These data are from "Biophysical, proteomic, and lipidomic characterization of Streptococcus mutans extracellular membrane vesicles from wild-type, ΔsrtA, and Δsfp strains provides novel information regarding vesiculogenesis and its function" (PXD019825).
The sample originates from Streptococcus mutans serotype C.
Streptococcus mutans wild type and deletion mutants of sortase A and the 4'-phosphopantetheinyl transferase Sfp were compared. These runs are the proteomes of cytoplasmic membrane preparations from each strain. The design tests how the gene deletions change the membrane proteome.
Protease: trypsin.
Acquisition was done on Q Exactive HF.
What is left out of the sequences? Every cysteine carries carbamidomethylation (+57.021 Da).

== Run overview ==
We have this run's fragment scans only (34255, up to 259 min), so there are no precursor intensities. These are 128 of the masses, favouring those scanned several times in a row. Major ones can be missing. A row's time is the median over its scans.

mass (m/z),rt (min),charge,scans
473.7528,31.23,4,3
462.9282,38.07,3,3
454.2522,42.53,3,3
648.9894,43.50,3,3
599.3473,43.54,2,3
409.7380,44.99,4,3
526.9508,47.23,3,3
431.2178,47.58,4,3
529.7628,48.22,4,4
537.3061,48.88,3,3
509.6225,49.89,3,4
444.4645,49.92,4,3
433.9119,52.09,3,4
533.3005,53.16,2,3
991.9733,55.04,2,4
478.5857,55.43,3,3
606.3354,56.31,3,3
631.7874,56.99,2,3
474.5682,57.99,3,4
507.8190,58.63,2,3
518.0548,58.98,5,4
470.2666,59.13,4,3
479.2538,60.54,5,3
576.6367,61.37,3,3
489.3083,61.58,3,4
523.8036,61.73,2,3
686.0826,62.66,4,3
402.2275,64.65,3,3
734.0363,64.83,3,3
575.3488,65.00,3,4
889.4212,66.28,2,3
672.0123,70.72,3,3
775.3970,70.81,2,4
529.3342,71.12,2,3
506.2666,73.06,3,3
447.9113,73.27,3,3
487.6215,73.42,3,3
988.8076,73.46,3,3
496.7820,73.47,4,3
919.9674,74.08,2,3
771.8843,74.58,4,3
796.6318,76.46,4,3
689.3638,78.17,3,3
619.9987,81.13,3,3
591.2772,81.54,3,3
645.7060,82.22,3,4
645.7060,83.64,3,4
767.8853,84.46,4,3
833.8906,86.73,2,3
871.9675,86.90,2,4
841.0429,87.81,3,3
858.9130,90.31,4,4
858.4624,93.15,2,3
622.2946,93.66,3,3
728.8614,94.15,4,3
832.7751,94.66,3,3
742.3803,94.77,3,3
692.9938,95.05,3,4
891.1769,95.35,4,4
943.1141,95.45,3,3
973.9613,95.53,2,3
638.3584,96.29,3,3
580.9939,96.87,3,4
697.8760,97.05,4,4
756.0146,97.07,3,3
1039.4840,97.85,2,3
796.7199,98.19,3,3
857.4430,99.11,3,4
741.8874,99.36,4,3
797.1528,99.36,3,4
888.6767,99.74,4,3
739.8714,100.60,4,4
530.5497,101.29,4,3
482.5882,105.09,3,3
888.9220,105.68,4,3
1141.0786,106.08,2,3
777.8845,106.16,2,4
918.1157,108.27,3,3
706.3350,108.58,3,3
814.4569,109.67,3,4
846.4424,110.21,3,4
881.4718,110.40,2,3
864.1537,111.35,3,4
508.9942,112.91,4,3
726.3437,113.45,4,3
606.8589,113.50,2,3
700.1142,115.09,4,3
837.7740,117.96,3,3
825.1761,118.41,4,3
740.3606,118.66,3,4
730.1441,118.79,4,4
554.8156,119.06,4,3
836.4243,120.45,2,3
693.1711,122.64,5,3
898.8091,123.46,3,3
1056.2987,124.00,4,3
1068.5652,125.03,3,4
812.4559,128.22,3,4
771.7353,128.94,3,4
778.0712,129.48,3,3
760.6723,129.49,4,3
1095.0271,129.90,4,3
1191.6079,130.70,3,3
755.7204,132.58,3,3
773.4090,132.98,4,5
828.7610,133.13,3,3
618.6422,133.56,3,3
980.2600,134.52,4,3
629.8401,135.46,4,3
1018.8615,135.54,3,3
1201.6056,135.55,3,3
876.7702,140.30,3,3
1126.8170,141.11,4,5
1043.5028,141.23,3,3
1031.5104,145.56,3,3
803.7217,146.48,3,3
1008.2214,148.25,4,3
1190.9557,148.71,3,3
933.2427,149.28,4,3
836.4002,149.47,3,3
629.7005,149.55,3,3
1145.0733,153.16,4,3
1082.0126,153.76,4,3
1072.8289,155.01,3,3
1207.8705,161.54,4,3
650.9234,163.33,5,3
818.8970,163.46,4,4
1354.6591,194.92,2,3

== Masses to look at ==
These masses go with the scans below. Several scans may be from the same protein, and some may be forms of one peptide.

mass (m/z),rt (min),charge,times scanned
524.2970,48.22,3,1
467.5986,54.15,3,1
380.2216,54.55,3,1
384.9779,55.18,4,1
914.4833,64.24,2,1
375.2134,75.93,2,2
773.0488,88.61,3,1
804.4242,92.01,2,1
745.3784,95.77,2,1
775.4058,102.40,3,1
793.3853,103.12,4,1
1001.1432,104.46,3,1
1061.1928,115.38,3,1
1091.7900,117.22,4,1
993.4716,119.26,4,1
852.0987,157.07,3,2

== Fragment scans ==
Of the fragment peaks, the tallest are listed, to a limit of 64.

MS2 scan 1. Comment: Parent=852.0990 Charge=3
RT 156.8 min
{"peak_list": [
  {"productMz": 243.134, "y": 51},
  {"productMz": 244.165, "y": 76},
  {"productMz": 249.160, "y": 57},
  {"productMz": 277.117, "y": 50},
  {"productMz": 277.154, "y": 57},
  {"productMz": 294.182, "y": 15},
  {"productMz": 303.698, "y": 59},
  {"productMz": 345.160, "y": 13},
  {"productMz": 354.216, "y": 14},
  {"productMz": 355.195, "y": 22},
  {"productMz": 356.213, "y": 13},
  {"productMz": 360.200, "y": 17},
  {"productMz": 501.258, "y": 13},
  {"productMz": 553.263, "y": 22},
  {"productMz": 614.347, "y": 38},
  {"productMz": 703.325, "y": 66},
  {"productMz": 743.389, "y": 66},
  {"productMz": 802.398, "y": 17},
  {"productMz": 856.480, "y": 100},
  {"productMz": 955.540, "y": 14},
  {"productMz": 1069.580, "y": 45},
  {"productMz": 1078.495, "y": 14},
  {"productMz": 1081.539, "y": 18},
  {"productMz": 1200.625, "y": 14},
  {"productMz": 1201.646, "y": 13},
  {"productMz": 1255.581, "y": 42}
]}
Peaks accounted for: 243.134 internal-IE, 244.165 y(2), 249.160 a(2), 277.117 internal-FE, 277.154 b(2), 345.160 internal-VMN, 355.195 y(3)-NH3, 501.258 y(4), 553.263 b(4), 614.347 y(5), 703.325 internal-PLTFED, 743.389 y(6), 856.480 y(7), 955.540 y(8), 1069.580 y(9), 1200.625 y(10), 1255.581 b(10)
Proposed peptide: LYFEPLTFEDVMNVIELEQPK
Assignment confidence: very strong, 99%

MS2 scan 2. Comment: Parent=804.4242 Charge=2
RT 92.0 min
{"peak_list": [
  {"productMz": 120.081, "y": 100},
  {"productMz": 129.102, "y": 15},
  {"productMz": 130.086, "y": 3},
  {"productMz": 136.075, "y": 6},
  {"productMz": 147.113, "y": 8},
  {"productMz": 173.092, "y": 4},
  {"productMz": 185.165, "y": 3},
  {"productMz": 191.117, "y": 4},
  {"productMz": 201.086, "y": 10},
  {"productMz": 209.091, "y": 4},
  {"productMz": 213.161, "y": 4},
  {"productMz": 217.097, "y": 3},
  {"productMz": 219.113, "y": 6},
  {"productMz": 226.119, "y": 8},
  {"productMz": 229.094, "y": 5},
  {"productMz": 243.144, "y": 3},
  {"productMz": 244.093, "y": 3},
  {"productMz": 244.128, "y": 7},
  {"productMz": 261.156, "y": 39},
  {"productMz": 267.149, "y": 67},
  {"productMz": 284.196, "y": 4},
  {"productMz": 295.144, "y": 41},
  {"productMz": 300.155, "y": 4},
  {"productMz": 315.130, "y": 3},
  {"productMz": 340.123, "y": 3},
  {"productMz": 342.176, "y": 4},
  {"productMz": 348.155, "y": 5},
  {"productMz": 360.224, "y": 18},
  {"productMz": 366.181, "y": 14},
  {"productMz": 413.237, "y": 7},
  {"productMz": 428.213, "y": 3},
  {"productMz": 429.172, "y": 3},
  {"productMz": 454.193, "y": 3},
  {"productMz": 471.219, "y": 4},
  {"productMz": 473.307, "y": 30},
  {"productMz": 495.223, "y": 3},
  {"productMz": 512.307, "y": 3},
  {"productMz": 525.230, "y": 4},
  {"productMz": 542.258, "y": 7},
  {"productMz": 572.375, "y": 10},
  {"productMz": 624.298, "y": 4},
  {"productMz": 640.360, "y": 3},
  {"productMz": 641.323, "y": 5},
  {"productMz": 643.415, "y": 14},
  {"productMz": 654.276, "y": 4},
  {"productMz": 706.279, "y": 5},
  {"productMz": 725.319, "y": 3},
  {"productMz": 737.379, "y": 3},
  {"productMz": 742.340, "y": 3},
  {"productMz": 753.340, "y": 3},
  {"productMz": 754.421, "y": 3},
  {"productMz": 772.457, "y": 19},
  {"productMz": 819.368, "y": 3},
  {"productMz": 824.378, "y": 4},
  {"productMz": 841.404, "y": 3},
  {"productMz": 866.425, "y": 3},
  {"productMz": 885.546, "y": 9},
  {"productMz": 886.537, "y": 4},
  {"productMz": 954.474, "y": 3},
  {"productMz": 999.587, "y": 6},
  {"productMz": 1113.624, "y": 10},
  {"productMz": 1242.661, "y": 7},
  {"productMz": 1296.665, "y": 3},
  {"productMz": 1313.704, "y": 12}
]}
Peaks accounted for: 120.081 immonium F, 129.102 y(1)-H2O, 130.086 y(1)-NH3, 147.113 y(1), 173.092 internal-AE-CO, 185.165 internal-VL-CO, 191.117 internal-FA-CO, 201.086 internal-AE, 213.161 internal-VL, 219.113 internal-FA, 229.094 internal-NN, 243.144 y(2)-H2O, 244.093 internal-EN, 244.128 y(2)-NH3, 261.156 y(2), 267.149 a(2), 284.196 internal-AVL, 295.144 b(2), 300.155 internal-EAV, 315.130 internal-AEN, 342.176 internal-NNL, 348.155 internal-FAE, 360.224 y(3), 366.181 b(3), 413.237 internal-LEAV, 428.213 internal-NLEA, 429.172 internal-AENN, 471.219 internal-ENNL, 473.307 y(4), 495.223 b(4), 572.375 y(5), 643.415 y(6), 706.279 b(6)-NH3, 772.457 y(7), 819.368 b(7)-NH3, 885.546 y(8), 999.587 y(9), 1113.624 y(10), 1242.661 y(11), 1313.704 y(12)
Proposed peptide: FFAENNLEAVLVNK
Assignment confidence: very strong, 99%

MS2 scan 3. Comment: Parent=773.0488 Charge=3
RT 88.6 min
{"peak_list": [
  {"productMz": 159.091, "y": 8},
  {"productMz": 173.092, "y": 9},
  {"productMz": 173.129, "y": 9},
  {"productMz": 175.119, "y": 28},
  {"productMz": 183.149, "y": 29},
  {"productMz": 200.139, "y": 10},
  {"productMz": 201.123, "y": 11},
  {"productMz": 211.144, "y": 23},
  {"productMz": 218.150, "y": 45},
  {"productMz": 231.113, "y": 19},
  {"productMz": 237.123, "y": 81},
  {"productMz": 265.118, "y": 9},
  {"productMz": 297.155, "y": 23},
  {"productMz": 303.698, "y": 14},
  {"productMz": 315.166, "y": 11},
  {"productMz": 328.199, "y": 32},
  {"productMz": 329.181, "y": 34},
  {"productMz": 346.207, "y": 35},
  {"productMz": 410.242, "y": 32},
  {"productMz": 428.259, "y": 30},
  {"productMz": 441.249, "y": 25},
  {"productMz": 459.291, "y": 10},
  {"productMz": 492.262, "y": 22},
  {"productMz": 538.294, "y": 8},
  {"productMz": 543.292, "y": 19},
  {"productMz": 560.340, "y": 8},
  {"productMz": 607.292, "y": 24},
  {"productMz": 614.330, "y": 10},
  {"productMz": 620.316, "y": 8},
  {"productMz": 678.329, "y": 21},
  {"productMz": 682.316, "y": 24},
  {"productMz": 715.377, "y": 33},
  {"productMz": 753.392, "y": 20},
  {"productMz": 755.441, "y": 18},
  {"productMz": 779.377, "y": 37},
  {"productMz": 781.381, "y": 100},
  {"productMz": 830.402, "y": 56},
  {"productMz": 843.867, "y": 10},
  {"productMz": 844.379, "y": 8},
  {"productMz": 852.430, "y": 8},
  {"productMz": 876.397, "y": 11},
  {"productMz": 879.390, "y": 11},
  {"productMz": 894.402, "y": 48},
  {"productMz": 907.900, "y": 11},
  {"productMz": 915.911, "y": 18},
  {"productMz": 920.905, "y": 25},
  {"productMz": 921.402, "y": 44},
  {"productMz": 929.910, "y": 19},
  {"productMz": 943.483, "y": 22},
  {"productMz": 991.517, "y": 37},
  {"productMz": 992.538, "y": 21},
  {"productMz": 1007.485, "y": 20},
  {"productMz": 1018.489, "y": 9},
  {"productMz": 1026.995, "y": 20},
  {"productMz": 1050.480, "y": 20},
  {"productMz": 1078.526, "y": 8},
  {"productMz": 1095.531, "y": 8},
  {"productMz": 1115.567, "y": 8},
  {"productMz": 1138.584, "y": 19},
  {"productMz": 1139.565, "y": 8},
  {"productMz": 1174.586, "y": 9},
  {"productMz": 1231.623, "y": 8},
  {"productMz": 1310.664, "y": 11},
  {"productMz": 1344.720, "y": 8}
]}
Peaks accounted for: 175.119 y(1), 492.262 y(4), 543.292 y(5)-CH4SO, 607.292 y(5), 614.330 y(6)-CH4SO, 620.316 b(12)++, 678.329 y(6), 682.316 b(7), 715.377 y(7)-CH4SO, 753.392 a(8), 779.377 y(7), 781.381 b(8), 830.402 y(8)-CH4SO, 876.397 y(8)-H2O, 894.402 y(8), 943.483 y(9)-CH4SO, 991.517 b(10), 1007.485 y(9), 1078.526 y(10), 1115.567 y(21)++, 1138.584 b(11), 1310.664 b(13)
Proposed peptide: SSAIEHGVPLFTALDTADAM(ox)VR
Assignment confidence: strong, 90%

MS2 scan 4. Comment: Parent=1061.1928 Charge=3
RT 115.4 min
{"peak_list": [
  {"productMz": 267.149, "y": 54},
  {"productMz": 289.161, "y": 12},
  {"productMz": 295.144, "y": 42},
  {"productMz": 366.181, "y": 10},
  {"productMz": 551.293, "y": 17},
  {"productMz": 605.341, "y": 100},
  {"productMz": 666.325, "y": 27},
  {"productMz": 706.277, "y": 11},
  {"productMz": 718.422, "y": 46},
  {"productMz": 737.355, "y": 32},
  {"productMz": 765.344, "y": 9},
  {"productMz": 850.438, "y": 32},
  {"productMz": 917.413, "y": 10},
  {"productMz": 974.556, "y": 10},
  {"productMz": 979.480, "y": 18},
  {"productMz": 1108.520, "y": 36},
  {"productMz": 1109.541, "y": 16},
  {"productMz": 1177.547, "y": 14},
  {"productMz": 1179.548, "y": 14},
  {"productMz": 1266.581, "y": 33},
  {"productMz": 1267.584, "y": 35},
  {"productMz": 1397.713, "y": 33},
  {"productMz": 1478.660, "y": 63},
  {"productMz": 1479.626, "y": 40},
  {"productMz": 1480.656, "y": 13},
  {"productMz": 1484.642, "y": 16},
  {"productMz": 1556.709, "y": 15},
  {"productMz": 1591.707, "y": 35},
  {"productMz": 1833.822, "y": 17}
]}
Peaks accounted for: 267.149 a(2), 295.144 b(2), 366.181 b(3), 605.341 y(5), 706.277 b(6)-NH3, 718.422 y(6), 1108.520 b(20)-H2O++, 1177.547 y(10)
Proposed peptide: FFAENNLEAVLVNKLGEDDDNDIPAYVR with an M+1 precursor
Assignment confidence: strong, 85%

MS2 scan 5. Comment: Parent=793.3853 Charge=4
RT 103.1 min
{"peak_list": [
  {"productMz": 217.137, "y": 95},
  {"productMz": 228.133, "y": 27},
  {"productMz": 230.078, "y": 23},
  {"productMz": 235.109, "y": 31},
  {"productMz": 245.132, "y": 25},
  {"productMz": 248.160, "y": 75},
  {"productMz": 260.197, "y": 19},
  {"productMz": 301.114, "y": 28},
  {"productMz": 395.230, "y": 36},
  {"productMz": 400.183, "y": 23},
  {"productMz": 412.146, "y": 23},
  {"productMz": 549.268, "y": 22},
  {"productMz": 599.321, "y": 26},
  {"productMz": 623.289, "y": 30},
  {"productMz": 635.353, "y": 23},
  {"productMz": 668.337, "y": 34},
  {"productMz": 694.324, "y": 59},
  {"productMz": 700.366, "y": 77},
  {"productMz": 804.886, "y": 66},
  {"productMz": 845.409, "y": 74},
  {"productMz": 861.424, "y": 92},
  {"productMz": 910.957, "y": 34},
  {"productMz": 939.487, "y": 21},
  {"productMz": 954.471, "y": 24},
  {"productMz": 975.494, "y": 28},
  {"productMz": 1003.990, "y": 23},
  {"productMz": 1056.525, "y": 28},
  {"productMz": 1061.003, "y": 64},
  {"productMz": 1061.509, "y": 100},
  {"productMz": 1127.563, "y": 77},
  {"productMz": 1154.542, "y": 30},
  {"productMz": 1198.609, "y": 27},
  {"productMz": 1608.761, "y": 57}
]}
Peaks accounted for: none
Proposed peptide: unknown

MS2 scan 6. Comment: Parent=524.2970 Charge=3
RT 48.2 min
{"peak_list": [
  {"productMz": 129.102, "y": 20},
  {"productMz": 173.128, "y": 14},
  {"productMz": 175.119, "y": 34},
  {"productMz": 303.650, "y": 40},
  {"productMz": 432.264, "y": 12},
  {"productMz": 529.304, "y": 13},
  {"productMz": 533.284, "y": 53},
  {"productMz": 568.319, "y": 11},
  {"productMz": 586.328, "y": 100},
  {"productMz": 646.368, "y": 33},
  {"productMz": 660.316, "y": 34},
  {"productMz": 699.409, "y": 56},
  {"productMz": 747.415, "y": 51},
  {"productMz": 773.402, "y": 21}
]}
Peaks accounted for: 175.119 y(1), 529.304 y(5), 568.319 y(6)-H2O, 586.328 y(6), 660.316 b(6), 699.409 y(7), 773.402 b(7)
Proposed peptide: SEKESVIVLGSGPIR
Assignment confidence: strong, 90%

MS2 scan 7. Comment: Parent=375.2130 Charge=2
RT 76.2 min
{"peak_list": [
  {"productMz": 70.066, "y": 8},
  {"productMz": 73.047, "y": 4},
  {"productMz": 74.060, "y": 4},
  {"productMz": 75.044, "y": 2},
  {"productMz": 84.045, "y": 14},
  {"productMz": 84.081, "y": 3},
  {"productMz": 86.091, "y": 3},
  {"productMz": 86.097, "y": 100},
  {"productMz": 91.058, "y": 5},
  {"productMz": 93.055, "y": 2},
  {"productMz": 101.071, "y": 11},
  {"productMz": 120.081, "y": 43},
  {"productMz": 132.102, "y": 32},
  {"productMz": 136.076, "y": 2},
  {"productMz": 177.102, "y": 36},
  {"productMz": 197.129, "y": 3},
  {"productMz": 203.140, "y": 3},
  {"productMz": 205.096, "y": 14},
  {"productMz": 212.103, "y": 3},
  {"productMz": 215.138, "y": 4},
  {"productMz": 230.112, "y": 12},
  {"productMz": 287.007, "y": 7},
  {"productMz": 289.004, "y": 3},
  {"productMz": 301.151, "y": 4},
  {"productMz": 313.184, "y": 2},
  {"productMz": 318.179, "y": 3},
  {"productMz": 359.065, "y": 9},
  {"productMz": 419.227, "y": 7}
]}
Peaks accounted for: 74.060 immonium T, 84.045 immonium Q-NH3, 86.097 immonium L/I, 101.071 immonium Q, 120.081 immonium F, 132.102 y(1), 177.102 a(2), 197.129 internal-IT-H2O, 203.140 y(2), 205.096 b(2), 212.103 internal-TQ-H2O, 215.138 internal-IT, 230.112 internal-TQ, 301.151 internal-TQA, 313.184 y(3)-H2O, 318.179 b(3), 419.227 b(4)
Proposed peptide: GFITQAI
Assignment confidence: very strong, 99%

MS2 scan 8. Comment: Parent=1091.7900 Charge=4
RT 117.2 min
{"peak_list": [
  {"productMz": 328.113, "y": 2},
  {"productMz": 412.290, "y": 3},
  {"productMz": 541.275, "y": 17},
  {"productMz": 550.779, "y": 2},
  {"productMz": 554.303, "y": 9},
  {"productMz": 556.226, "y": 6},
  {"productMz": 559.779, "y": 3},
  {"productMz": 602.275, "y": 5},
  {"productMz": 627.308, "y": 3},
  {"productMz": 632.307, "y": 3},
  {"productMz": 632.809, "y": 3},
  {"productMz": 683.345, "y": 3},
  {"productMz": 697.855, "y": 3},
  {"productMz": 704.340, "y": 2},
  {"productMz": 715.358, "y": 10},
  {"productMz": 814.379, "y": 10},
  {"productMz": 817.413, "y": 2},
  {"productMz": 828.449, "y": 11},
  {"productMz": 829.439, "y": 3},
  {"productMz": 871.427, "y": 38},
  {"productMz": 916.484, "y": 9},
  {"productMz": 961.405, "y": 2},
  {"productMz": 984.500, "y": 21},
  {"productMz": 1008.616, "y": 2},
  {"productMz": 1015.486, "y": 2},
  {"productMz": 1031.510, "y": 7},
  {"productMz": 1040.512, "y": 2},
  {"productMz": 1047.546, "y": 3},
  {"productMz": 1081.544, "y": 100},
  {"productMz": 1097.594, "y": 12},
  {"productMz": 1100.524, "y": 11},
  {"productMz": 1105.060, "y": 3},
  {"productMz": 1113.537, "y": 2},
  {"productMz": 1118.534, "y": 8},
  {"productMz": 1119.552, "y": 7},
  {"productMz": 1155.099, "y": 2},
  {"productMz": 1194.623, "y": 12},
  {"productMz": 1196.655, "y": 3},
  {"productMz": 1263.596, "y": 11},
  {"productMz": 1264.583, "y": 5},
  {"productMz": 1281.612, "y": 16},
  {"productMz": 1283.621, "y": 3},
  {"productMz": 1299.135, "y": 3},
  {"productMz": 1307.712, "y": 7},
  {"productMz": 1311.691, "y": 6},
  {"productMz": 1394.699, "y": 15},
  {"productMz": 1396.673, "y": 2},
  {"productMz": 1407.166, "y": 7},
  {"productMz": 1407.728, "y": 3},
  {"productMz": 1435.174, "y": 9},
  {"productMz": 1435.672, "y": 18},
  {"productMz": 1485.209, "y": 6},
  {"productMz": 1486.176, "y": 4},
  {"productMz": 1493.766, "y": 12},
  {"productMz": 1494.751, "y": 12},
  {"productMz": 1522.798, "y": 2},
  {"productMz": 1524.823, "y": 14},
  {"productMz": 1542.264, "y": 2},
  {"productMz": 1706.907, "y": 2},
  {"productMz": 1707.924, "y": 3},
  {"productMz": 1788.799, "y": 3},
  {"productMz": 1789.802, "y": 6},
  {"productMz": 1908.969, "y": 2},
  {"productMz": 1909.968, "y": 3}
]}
Peaks accounted for: 541.275 y(9)++, 550.779 b(11)-H2O++, 554.303 y(4), 559.779 b(11)++, 632.307 b(12)-H2O++, 632.809 b(12)-H2O++ isotope, 683.345 y(5), 697.855 b(13)++, 704.340 b(7), 814.379 y(6), 817.413 b(8), 916.484 b(9), 984.500 y(8), 1031.510 b(10), 1081.544 y(9), 1100.524 b(11)-H2O, 1118.534 b(11), 1194.623 y(10), 1263.596 b(12)-H2O, 1281.612 b(12), 1307.712 y(11), 1394.699 b(13), 1396.673 b(39)+++, 1435.174 y(26)++, 1435.672 y(26)++ isotope, 1493.766 b(14), 1706.907 y(15), 1707.924 y(15) isotope, 1908.969 y(17), 1909.968 y(17) isotope
Proposed peptide: ASPDHPVLVDSYLVGSECEVDAISDGKDVLIPGIMEHIER with an M+2 precursor
Assignment confidence: strong, 90%

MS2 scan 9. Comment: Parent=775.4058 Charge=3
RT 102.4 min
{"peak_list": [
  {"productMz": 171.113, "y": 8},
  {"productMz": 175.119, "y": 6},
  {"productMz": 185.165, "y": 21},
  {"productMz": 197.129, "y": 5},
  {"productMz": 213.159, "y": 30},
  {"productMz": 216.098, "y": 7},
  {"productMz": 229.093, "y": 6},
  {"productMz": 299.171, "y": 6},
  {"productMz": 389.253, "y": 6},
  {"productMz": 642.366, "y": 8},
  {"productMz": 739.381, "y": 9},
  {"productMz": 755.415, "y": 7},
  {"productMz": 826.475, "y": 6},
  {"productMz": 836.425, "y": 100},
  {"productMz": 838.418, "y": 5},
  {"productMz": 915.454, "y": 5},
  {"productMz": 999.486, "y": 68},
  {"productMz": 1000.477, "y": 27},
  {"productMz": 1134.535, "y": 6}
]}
Peaks accounted for: 171.113 internal-VA, 175.119 y(1), 185.165 a(2), 213.159 b(2), 216.098 internal-SQ, 229.093 internal-NN, 299.171 internal-VAQ, 642.366 b(6), 739.381 y(6), 826.475 b(8), 836.425 y(7), 999.486 y(8)
Proposed peptide: VLVAQMLATANNVYPTSQTFR
Assignment confidence: strong, 90%

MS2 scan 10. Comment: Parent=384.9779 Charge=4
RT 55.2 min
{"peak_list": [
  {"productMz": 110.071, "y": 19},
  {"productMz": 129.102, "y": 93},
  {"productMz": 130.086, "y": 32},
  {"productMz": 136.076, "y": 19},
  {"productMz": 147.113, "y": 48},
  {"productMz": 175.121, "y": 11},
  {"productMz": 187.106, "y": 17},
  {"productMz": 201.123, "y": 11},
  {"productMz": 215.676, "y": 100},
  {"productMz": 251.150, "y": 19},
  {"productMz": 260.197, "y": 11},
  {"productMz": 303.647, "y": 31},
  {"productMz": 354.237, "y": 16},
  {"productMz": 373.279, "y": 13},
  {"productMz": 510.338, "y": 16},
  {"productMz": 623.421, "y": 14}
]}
Peaks accounted for: 110.071 immonium H, 129.102 y(1)-H2O, 130.086 y(1)-NH3, 147.113 y(1), 260.197 y(2), 373.279 y(3), 510.338 y(4), 623.421 y(5)
Proposed peptide: MKLAQDVQLHLLK
Assignment confidence: strong, 90%

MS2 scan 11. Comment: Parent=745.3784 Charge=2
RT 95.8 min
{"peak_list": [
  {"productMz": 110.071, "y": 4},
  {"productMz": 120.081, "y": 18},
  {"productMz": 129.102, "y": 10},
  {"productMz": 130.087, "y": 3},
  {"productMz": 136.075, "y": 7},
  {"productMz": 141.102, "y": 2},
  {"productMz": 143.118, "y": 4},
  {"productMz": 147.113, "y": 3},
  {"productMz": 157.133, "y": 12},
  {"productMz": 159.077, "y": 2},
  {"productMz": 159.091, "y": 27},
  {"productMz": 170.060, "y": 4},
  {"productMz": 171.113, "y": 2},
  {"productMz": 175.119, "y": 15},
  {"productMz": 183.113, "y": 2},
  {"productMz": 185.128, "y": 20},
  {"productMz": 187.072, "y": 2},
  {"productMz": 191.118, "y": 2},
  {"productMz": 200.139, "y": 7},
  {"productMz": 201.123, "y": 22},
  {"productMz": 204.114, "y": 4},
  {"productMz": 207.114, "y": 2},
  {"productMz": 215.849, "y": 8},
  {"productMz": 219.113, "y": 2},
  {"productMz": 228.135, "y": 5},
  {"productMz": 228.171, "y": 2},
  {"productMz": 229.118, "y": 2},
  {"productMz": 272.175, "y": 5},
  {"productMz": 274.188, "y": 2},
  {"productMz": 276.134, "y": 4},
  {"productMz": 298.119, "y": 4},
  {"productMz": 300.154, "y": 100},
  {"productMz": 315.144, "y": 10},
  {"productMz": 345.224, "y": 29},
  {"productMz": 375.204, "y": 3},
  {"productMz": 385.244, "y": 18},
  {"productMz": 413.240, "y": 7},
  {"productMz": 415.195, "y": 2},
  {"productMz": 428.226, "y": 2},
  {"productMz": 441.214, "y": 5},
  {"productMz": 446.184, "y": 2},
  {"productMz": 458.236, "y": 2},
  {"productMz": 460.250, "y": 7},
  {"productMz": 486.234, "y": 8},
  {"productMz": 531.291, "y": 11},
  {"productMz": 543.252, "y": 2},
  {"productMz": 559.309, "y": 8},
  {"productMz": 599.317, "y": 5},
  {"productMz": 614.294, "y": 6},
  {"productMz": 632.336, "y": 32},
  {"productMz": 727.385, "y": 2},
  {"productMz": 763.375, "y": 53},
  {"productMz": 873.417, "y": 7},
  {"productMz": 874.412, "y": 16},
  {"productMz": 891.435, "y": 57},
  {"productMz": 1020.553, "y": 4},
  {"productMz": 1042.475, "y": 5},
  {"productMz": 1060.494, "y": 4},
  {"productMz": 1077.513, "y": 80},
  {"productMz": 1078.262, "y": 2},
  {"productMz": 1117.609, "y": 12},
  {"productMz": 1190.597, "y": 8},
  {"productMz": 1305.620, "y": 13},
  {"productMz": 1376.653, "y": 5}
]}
Peaks accounted for: 143.118 internal-AV-CO, 157.133 a(2), 159.077 internal-AD-CO, 159.091 immonium W, 171.113 internal-AV, 175.119 y(1), 185.128 b(2), 187.072 internal-AD, 201.123 internal-DI-CO, 229.118 internal-DI, 274.188 y(2), 300.154 b(3), 315.144 internal-WQ, 345.224 y(3), 385.244 a(4), 413.240 b(4), 415.195 internal-DIW, 428.226 internal-IWQ, 446.184 internal-WQM, 460.250 y(4), 486.234 internal-ADIW, 531.291 y(5), 543.252 internal-DIWQ, 599.317 b(5), 632.336 y(6), 763.375 y(7), 873.417 y(8)-H2O, 874.412 y(8)-NH3, 891.435 y(8), 1060.494 y(9)-NH3, 1077.513 y(9), 1190.597 y(10), 1305.620 y(11), 1376.653 y(12)
Proposed peptide: IADIWQMTADAVR
Assignment confidence: very strong, 99%

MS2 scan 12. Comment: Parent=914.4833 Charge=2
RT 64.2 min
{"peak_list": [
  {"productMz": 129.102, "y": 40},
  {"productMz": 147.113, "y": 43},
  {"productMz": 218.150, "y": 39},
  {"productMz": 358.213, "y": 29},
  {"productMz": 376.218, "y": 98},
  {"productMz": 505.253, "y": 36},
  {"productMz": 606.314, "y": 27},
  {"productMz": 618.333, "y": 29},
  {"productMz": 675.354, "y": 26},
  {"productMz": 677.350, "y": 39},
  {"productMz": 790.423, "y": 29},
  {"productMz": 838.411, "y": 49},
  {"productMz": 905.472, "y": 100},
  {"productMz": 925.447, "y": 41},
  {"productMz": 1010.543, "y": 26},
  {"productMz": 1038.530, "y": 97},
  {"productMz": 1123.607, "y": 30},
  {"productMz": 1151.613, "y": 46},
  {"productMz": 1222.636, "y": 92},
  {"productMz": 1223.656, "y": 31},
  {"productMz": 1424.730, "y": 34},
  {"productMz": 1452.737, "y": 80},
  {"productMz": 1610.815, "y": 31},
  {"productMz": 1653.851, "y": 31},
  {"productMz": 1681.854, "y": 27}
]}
Peaks accounted for: 129.102 y(1)-H2O, 147.113 y(1), 218.150 y(2), 358.213 y(4)-H2O, 376.218 y(4), 505.253 b(4), 606.314 y(6), 618.333 b(5), 675.354 b(6), 677.350 y(7), 790.423 y(8), 838.411 b(7), 905.472 p-H2O++, 925.447 b(8), 1010.543 a(9), 1038.530 b(9), 1151.613 b(10), 1222.636 b(11), 1452.737 b(13), 1610.815 b(15), 1653.851 y(16)-H2O, 1681.854 b(16)
Proposed peptide: RFSNIGYSILATEGTAK
Assignment confidence: very strong, 99%

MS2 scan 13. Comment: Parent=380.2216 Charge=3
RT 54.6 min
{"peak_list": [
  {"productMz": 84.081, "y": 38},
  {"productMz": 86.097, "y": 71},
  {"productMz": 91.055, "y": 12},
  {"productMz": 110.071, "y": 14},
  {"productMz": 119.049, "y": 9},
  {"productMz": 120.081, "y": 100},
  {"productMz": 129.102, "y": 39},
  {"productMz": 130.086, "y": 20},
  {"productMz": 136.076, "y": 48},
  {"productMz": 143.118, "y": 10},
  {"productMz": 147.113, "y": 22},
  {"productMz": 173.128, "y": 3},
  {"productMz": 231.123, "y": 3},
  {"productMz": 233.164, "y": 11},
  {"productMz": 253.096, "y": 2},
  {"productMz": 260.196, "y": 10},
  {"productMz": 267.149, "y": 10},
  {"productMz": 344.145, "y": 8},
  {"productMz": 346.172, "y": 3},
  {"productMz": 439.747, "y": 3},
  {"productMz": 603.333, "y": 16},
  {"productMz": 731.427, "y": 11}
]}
Peaks accounted for: 84.081 immonium K-NH3, 86.097 immonium L/I, 120.081 immonium F, 129.102 y(1)-H2O, 130.086 y(1)-NH3, 147.113 y(1), 233.164 a(2), 260.196 y(2), 344.145 internal-DEV, 439.747 y(7)++, 603.333 y(5), 731.427 y(6)
Proposed peptide: LFFKDEVLK
Assignment confidence: very strong, 99%

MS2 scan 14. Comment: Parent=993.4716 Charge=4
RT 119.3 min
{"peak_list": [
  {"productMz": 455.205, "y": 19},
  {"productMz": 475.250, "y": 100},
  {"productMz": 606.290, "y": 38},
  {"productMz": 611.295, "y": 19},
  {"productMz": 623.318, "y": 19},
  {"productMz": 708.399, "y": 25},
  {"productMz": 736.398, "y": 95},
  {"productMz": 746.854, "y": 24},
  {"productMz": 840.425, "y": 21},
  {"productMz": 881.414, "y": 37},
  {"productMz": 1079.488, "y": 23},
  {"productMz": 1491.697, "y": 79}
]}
Peaks accounted for: 455.205 internal-PGWN, 475.250 y(5), 606.290 y(6), 611.295 internal-PGWNGV, 881.414 y(8), 1491.697 y(14)
Proposed peptide: DANSFDSDKVSTYSNLPPNSGLGIPGWNGVFQMPGSSK
Assignment confidence: weak, 60%

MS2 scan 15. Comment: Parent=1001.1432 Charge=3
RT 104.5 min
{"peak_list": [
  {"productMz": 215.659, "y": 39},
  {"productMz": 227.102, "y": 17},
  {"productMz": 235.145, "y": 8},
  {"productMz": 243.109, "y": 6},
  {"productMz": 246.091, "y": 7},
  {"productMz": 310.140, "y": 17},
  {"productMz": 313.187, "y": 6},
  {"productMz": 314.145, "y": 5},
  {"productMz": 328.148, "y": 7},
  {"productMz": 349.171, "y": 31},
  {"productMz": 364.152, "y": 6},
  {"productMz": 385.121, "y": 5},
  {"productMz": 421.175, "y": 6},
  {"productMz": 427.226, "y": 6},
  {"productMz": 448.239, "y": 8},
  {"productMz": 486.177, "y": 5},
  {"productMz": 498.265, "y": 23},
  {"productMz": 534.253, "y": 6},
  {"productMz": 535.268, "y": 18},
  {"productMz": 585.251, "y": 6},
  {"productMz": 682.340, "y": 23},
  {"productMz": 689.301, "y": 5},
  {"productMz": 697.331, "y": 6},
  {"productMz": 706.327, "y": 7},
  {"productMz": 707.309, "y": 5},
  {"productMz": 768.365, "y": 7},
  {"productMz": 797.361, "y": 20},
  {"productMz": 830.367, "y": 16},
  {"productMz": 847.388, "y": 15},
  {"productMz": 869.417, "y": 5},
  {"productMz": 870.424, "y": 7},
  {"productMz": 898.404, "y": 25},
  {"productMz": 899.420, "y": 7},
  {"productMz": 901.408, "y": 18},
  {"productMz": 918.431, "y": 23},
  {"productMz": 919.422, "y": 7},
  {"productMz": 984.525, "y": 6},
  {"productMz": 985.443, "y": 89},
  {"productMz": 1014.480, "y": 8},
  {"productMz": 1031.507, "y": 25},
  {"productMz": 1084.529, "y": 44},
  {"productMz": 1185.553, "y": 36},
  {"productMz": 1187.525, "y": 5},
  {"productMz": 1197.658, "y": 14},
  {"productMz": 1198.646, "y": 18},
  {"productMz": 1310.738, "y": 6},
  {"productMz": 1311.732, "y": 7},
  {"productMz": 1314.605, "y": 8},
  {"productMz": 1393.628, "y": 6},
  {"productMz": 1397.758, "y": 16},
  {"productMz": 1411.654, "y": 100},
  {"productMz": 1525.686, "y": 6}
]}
Peaks accounted for: 227.102 internal-PE, 243.109 internal-QN, 246.091 internal-MN, 310.140 internal-PET-H2O, 313.187 b(3), 314.145 internal-QNA, 328.148 internal-PET, 349.171 y(3), 427.226 b(4), 448.239 y(4), 498.265 b(5), 534.253 y(10)-NH3++, 535.268 y(5), 682.340 y(6), 697.331 y(13)-H2O++, 706.327 y(13)++, 797.361 y(7), 830.367 b(8)-NH3, 847.388 b(8), 898.404 y(8), 901.408 b(9)-NH3, 918.431 b(9), 985.443 y(9), 1014.480 b(10)-NH3, 1031.507 b(10), 1084.529 y(10), 1185.553 y(11), 1314.605 y(12), 1393.628 y(13)-H2O, 1411.654 y(13), 1525.686 y(14)
Proposed peptide: AIQNAGYEAIIMNSNPETVSTDFSVSDK
Assignment confidence: very strong, 99%

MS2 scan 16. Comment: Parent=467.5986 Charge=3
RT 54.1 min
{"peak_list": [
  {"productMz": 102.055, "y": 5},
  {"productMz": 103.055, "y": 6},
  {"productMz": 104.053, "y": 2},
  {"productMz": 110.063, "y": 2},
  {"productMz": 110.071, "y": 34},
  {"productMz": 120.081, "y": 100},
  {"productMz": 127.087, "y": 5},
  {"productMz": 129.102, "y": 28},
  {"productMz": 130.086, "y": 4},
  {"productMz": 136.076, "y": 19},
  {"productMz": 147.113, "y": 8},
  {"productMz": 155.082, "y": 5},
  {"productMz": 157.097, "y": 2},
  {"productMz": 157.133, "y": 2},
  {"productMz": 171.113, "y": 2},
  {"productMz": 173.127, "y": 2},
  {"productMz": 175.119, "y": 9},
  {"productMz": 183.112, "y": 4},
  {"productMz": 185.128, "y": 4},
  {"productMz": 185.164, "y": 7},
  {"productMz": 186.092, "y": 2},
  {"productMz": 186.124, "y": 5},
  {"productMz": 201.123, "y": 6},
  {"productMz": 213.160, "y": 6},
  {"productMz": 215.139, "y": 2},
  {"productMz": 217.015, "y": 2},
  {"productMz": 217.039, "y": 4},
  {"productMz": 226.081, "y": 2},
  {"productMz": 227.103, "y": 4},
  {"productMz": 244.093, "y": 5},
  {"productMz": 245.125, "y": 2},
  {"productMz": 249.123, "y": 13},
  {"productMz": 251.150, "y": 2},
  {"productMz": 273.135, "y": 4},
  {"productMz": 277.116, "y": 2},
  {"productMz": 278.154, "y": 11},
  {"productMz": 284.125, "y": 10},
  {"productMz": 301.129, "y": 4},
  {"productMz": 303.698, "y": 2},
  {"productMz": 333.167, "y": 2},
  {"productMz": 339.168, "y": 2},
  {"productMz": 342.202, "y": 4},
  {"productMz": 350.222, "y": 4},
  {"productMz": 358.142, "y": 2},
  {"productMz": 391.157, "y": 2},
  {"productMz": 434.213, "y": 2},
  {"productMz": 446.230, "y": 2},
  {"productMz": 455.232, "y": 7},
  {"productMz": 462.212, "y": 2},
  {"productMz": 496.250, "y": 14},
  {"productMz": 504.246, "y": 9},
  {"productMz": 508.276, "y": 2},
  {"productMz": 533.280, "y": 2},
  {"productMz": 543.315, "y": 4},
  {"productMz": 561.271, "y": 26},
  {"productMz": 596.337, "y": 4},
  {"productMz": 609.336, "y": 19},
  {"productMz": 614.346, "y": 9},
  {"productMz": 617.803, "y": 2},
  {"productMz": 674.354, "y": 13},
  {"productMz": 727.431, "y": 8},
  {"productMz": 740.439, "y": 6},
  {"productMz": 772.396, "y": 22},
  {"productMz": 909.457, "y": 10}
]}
Peaks accounted for: 102.055 immonium E, 104.053 immonium M, 129.102 y(1)-H2O, 130.086 y(1)-NH3, 147.113 y(1), 157.133 a(2), 185.128 b(2), 278.154 y(2), 504.246 y(4), 561.271 y(5), 596.337 b(6)-H2O, 614.346 b(6), 674.354 y(6), 727.431 b(7)
Proposed peptide: LAKVDSLLGPEMK
Assignment confidence: very strong, 99%

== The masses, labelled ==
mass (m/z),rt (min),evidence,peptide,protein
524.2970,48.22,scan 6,SEKESVIVLGSGPIR,carB
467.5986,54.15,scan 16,LAKVDSLLGPEMK,carB
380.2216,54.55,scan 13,LFFKDEVLK,Peptidase (Q8DRR5)
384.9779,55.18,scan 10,MKLAQDVQLHLLK,Peptidase (Q8DRR5)
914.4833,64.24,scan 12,RFSNIGYSILATEGTAK,carB
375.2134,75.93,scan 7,GFITQAI,carB
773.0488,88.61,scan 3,SSAIEHGVPLFTALDTADAM(ox)VR,carB
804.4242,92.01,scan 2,FFAENNLEAVLVNK,carB
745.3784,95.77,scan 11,IADIWQMTADAVR,carB
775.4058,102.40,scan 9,VLVAQMLATANNVYPTSQTFR,Peptidase (Q8DRR5)
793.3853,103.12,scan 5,unlabelled,-
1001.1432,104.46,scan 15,AIQNAGYEAIIMNSNPETVSTDFSVSDK,carB
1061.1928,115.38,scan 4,FFAENNLEAVLVNKLGEDDDNDIPAYVR with an M+1 precursor,carB
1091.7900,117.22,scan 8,ASPDHPVLVDSYLVGSECEVDAISDGKDVLIPGIMEHIER with an M+2 precursor,carB
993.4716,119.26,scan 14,DANSFDSDKVSTYSNLPPNSGLGIPGWNGVFQMPGSSK (uncertain),"ABC transporter permease (A0AAX1K0T4), if the peptide is right"
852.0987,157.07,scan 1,LYFEPLTFEDVMNVIELEQPK,carB

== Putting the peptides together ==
- Scans 1, 2, 3, 4, 6, 7, 8, 11, 12, 15 and 16: 11 peptides of Carbamoyl phosphate synthase large chain (carB, Q8DUP3). These scans cover residues 495-507, 549-563, 580-628, 736-775, 893-905, 956-1000, 1026-1047 and 1053-1059 of its 1059 residues.
- Scans 9, 10 and 13: 3 peptides of Peptidase (SMU_2154c, Q8DRR5). These scans cover residues 1-13, 39-59 and 157-165 of its 415 residues.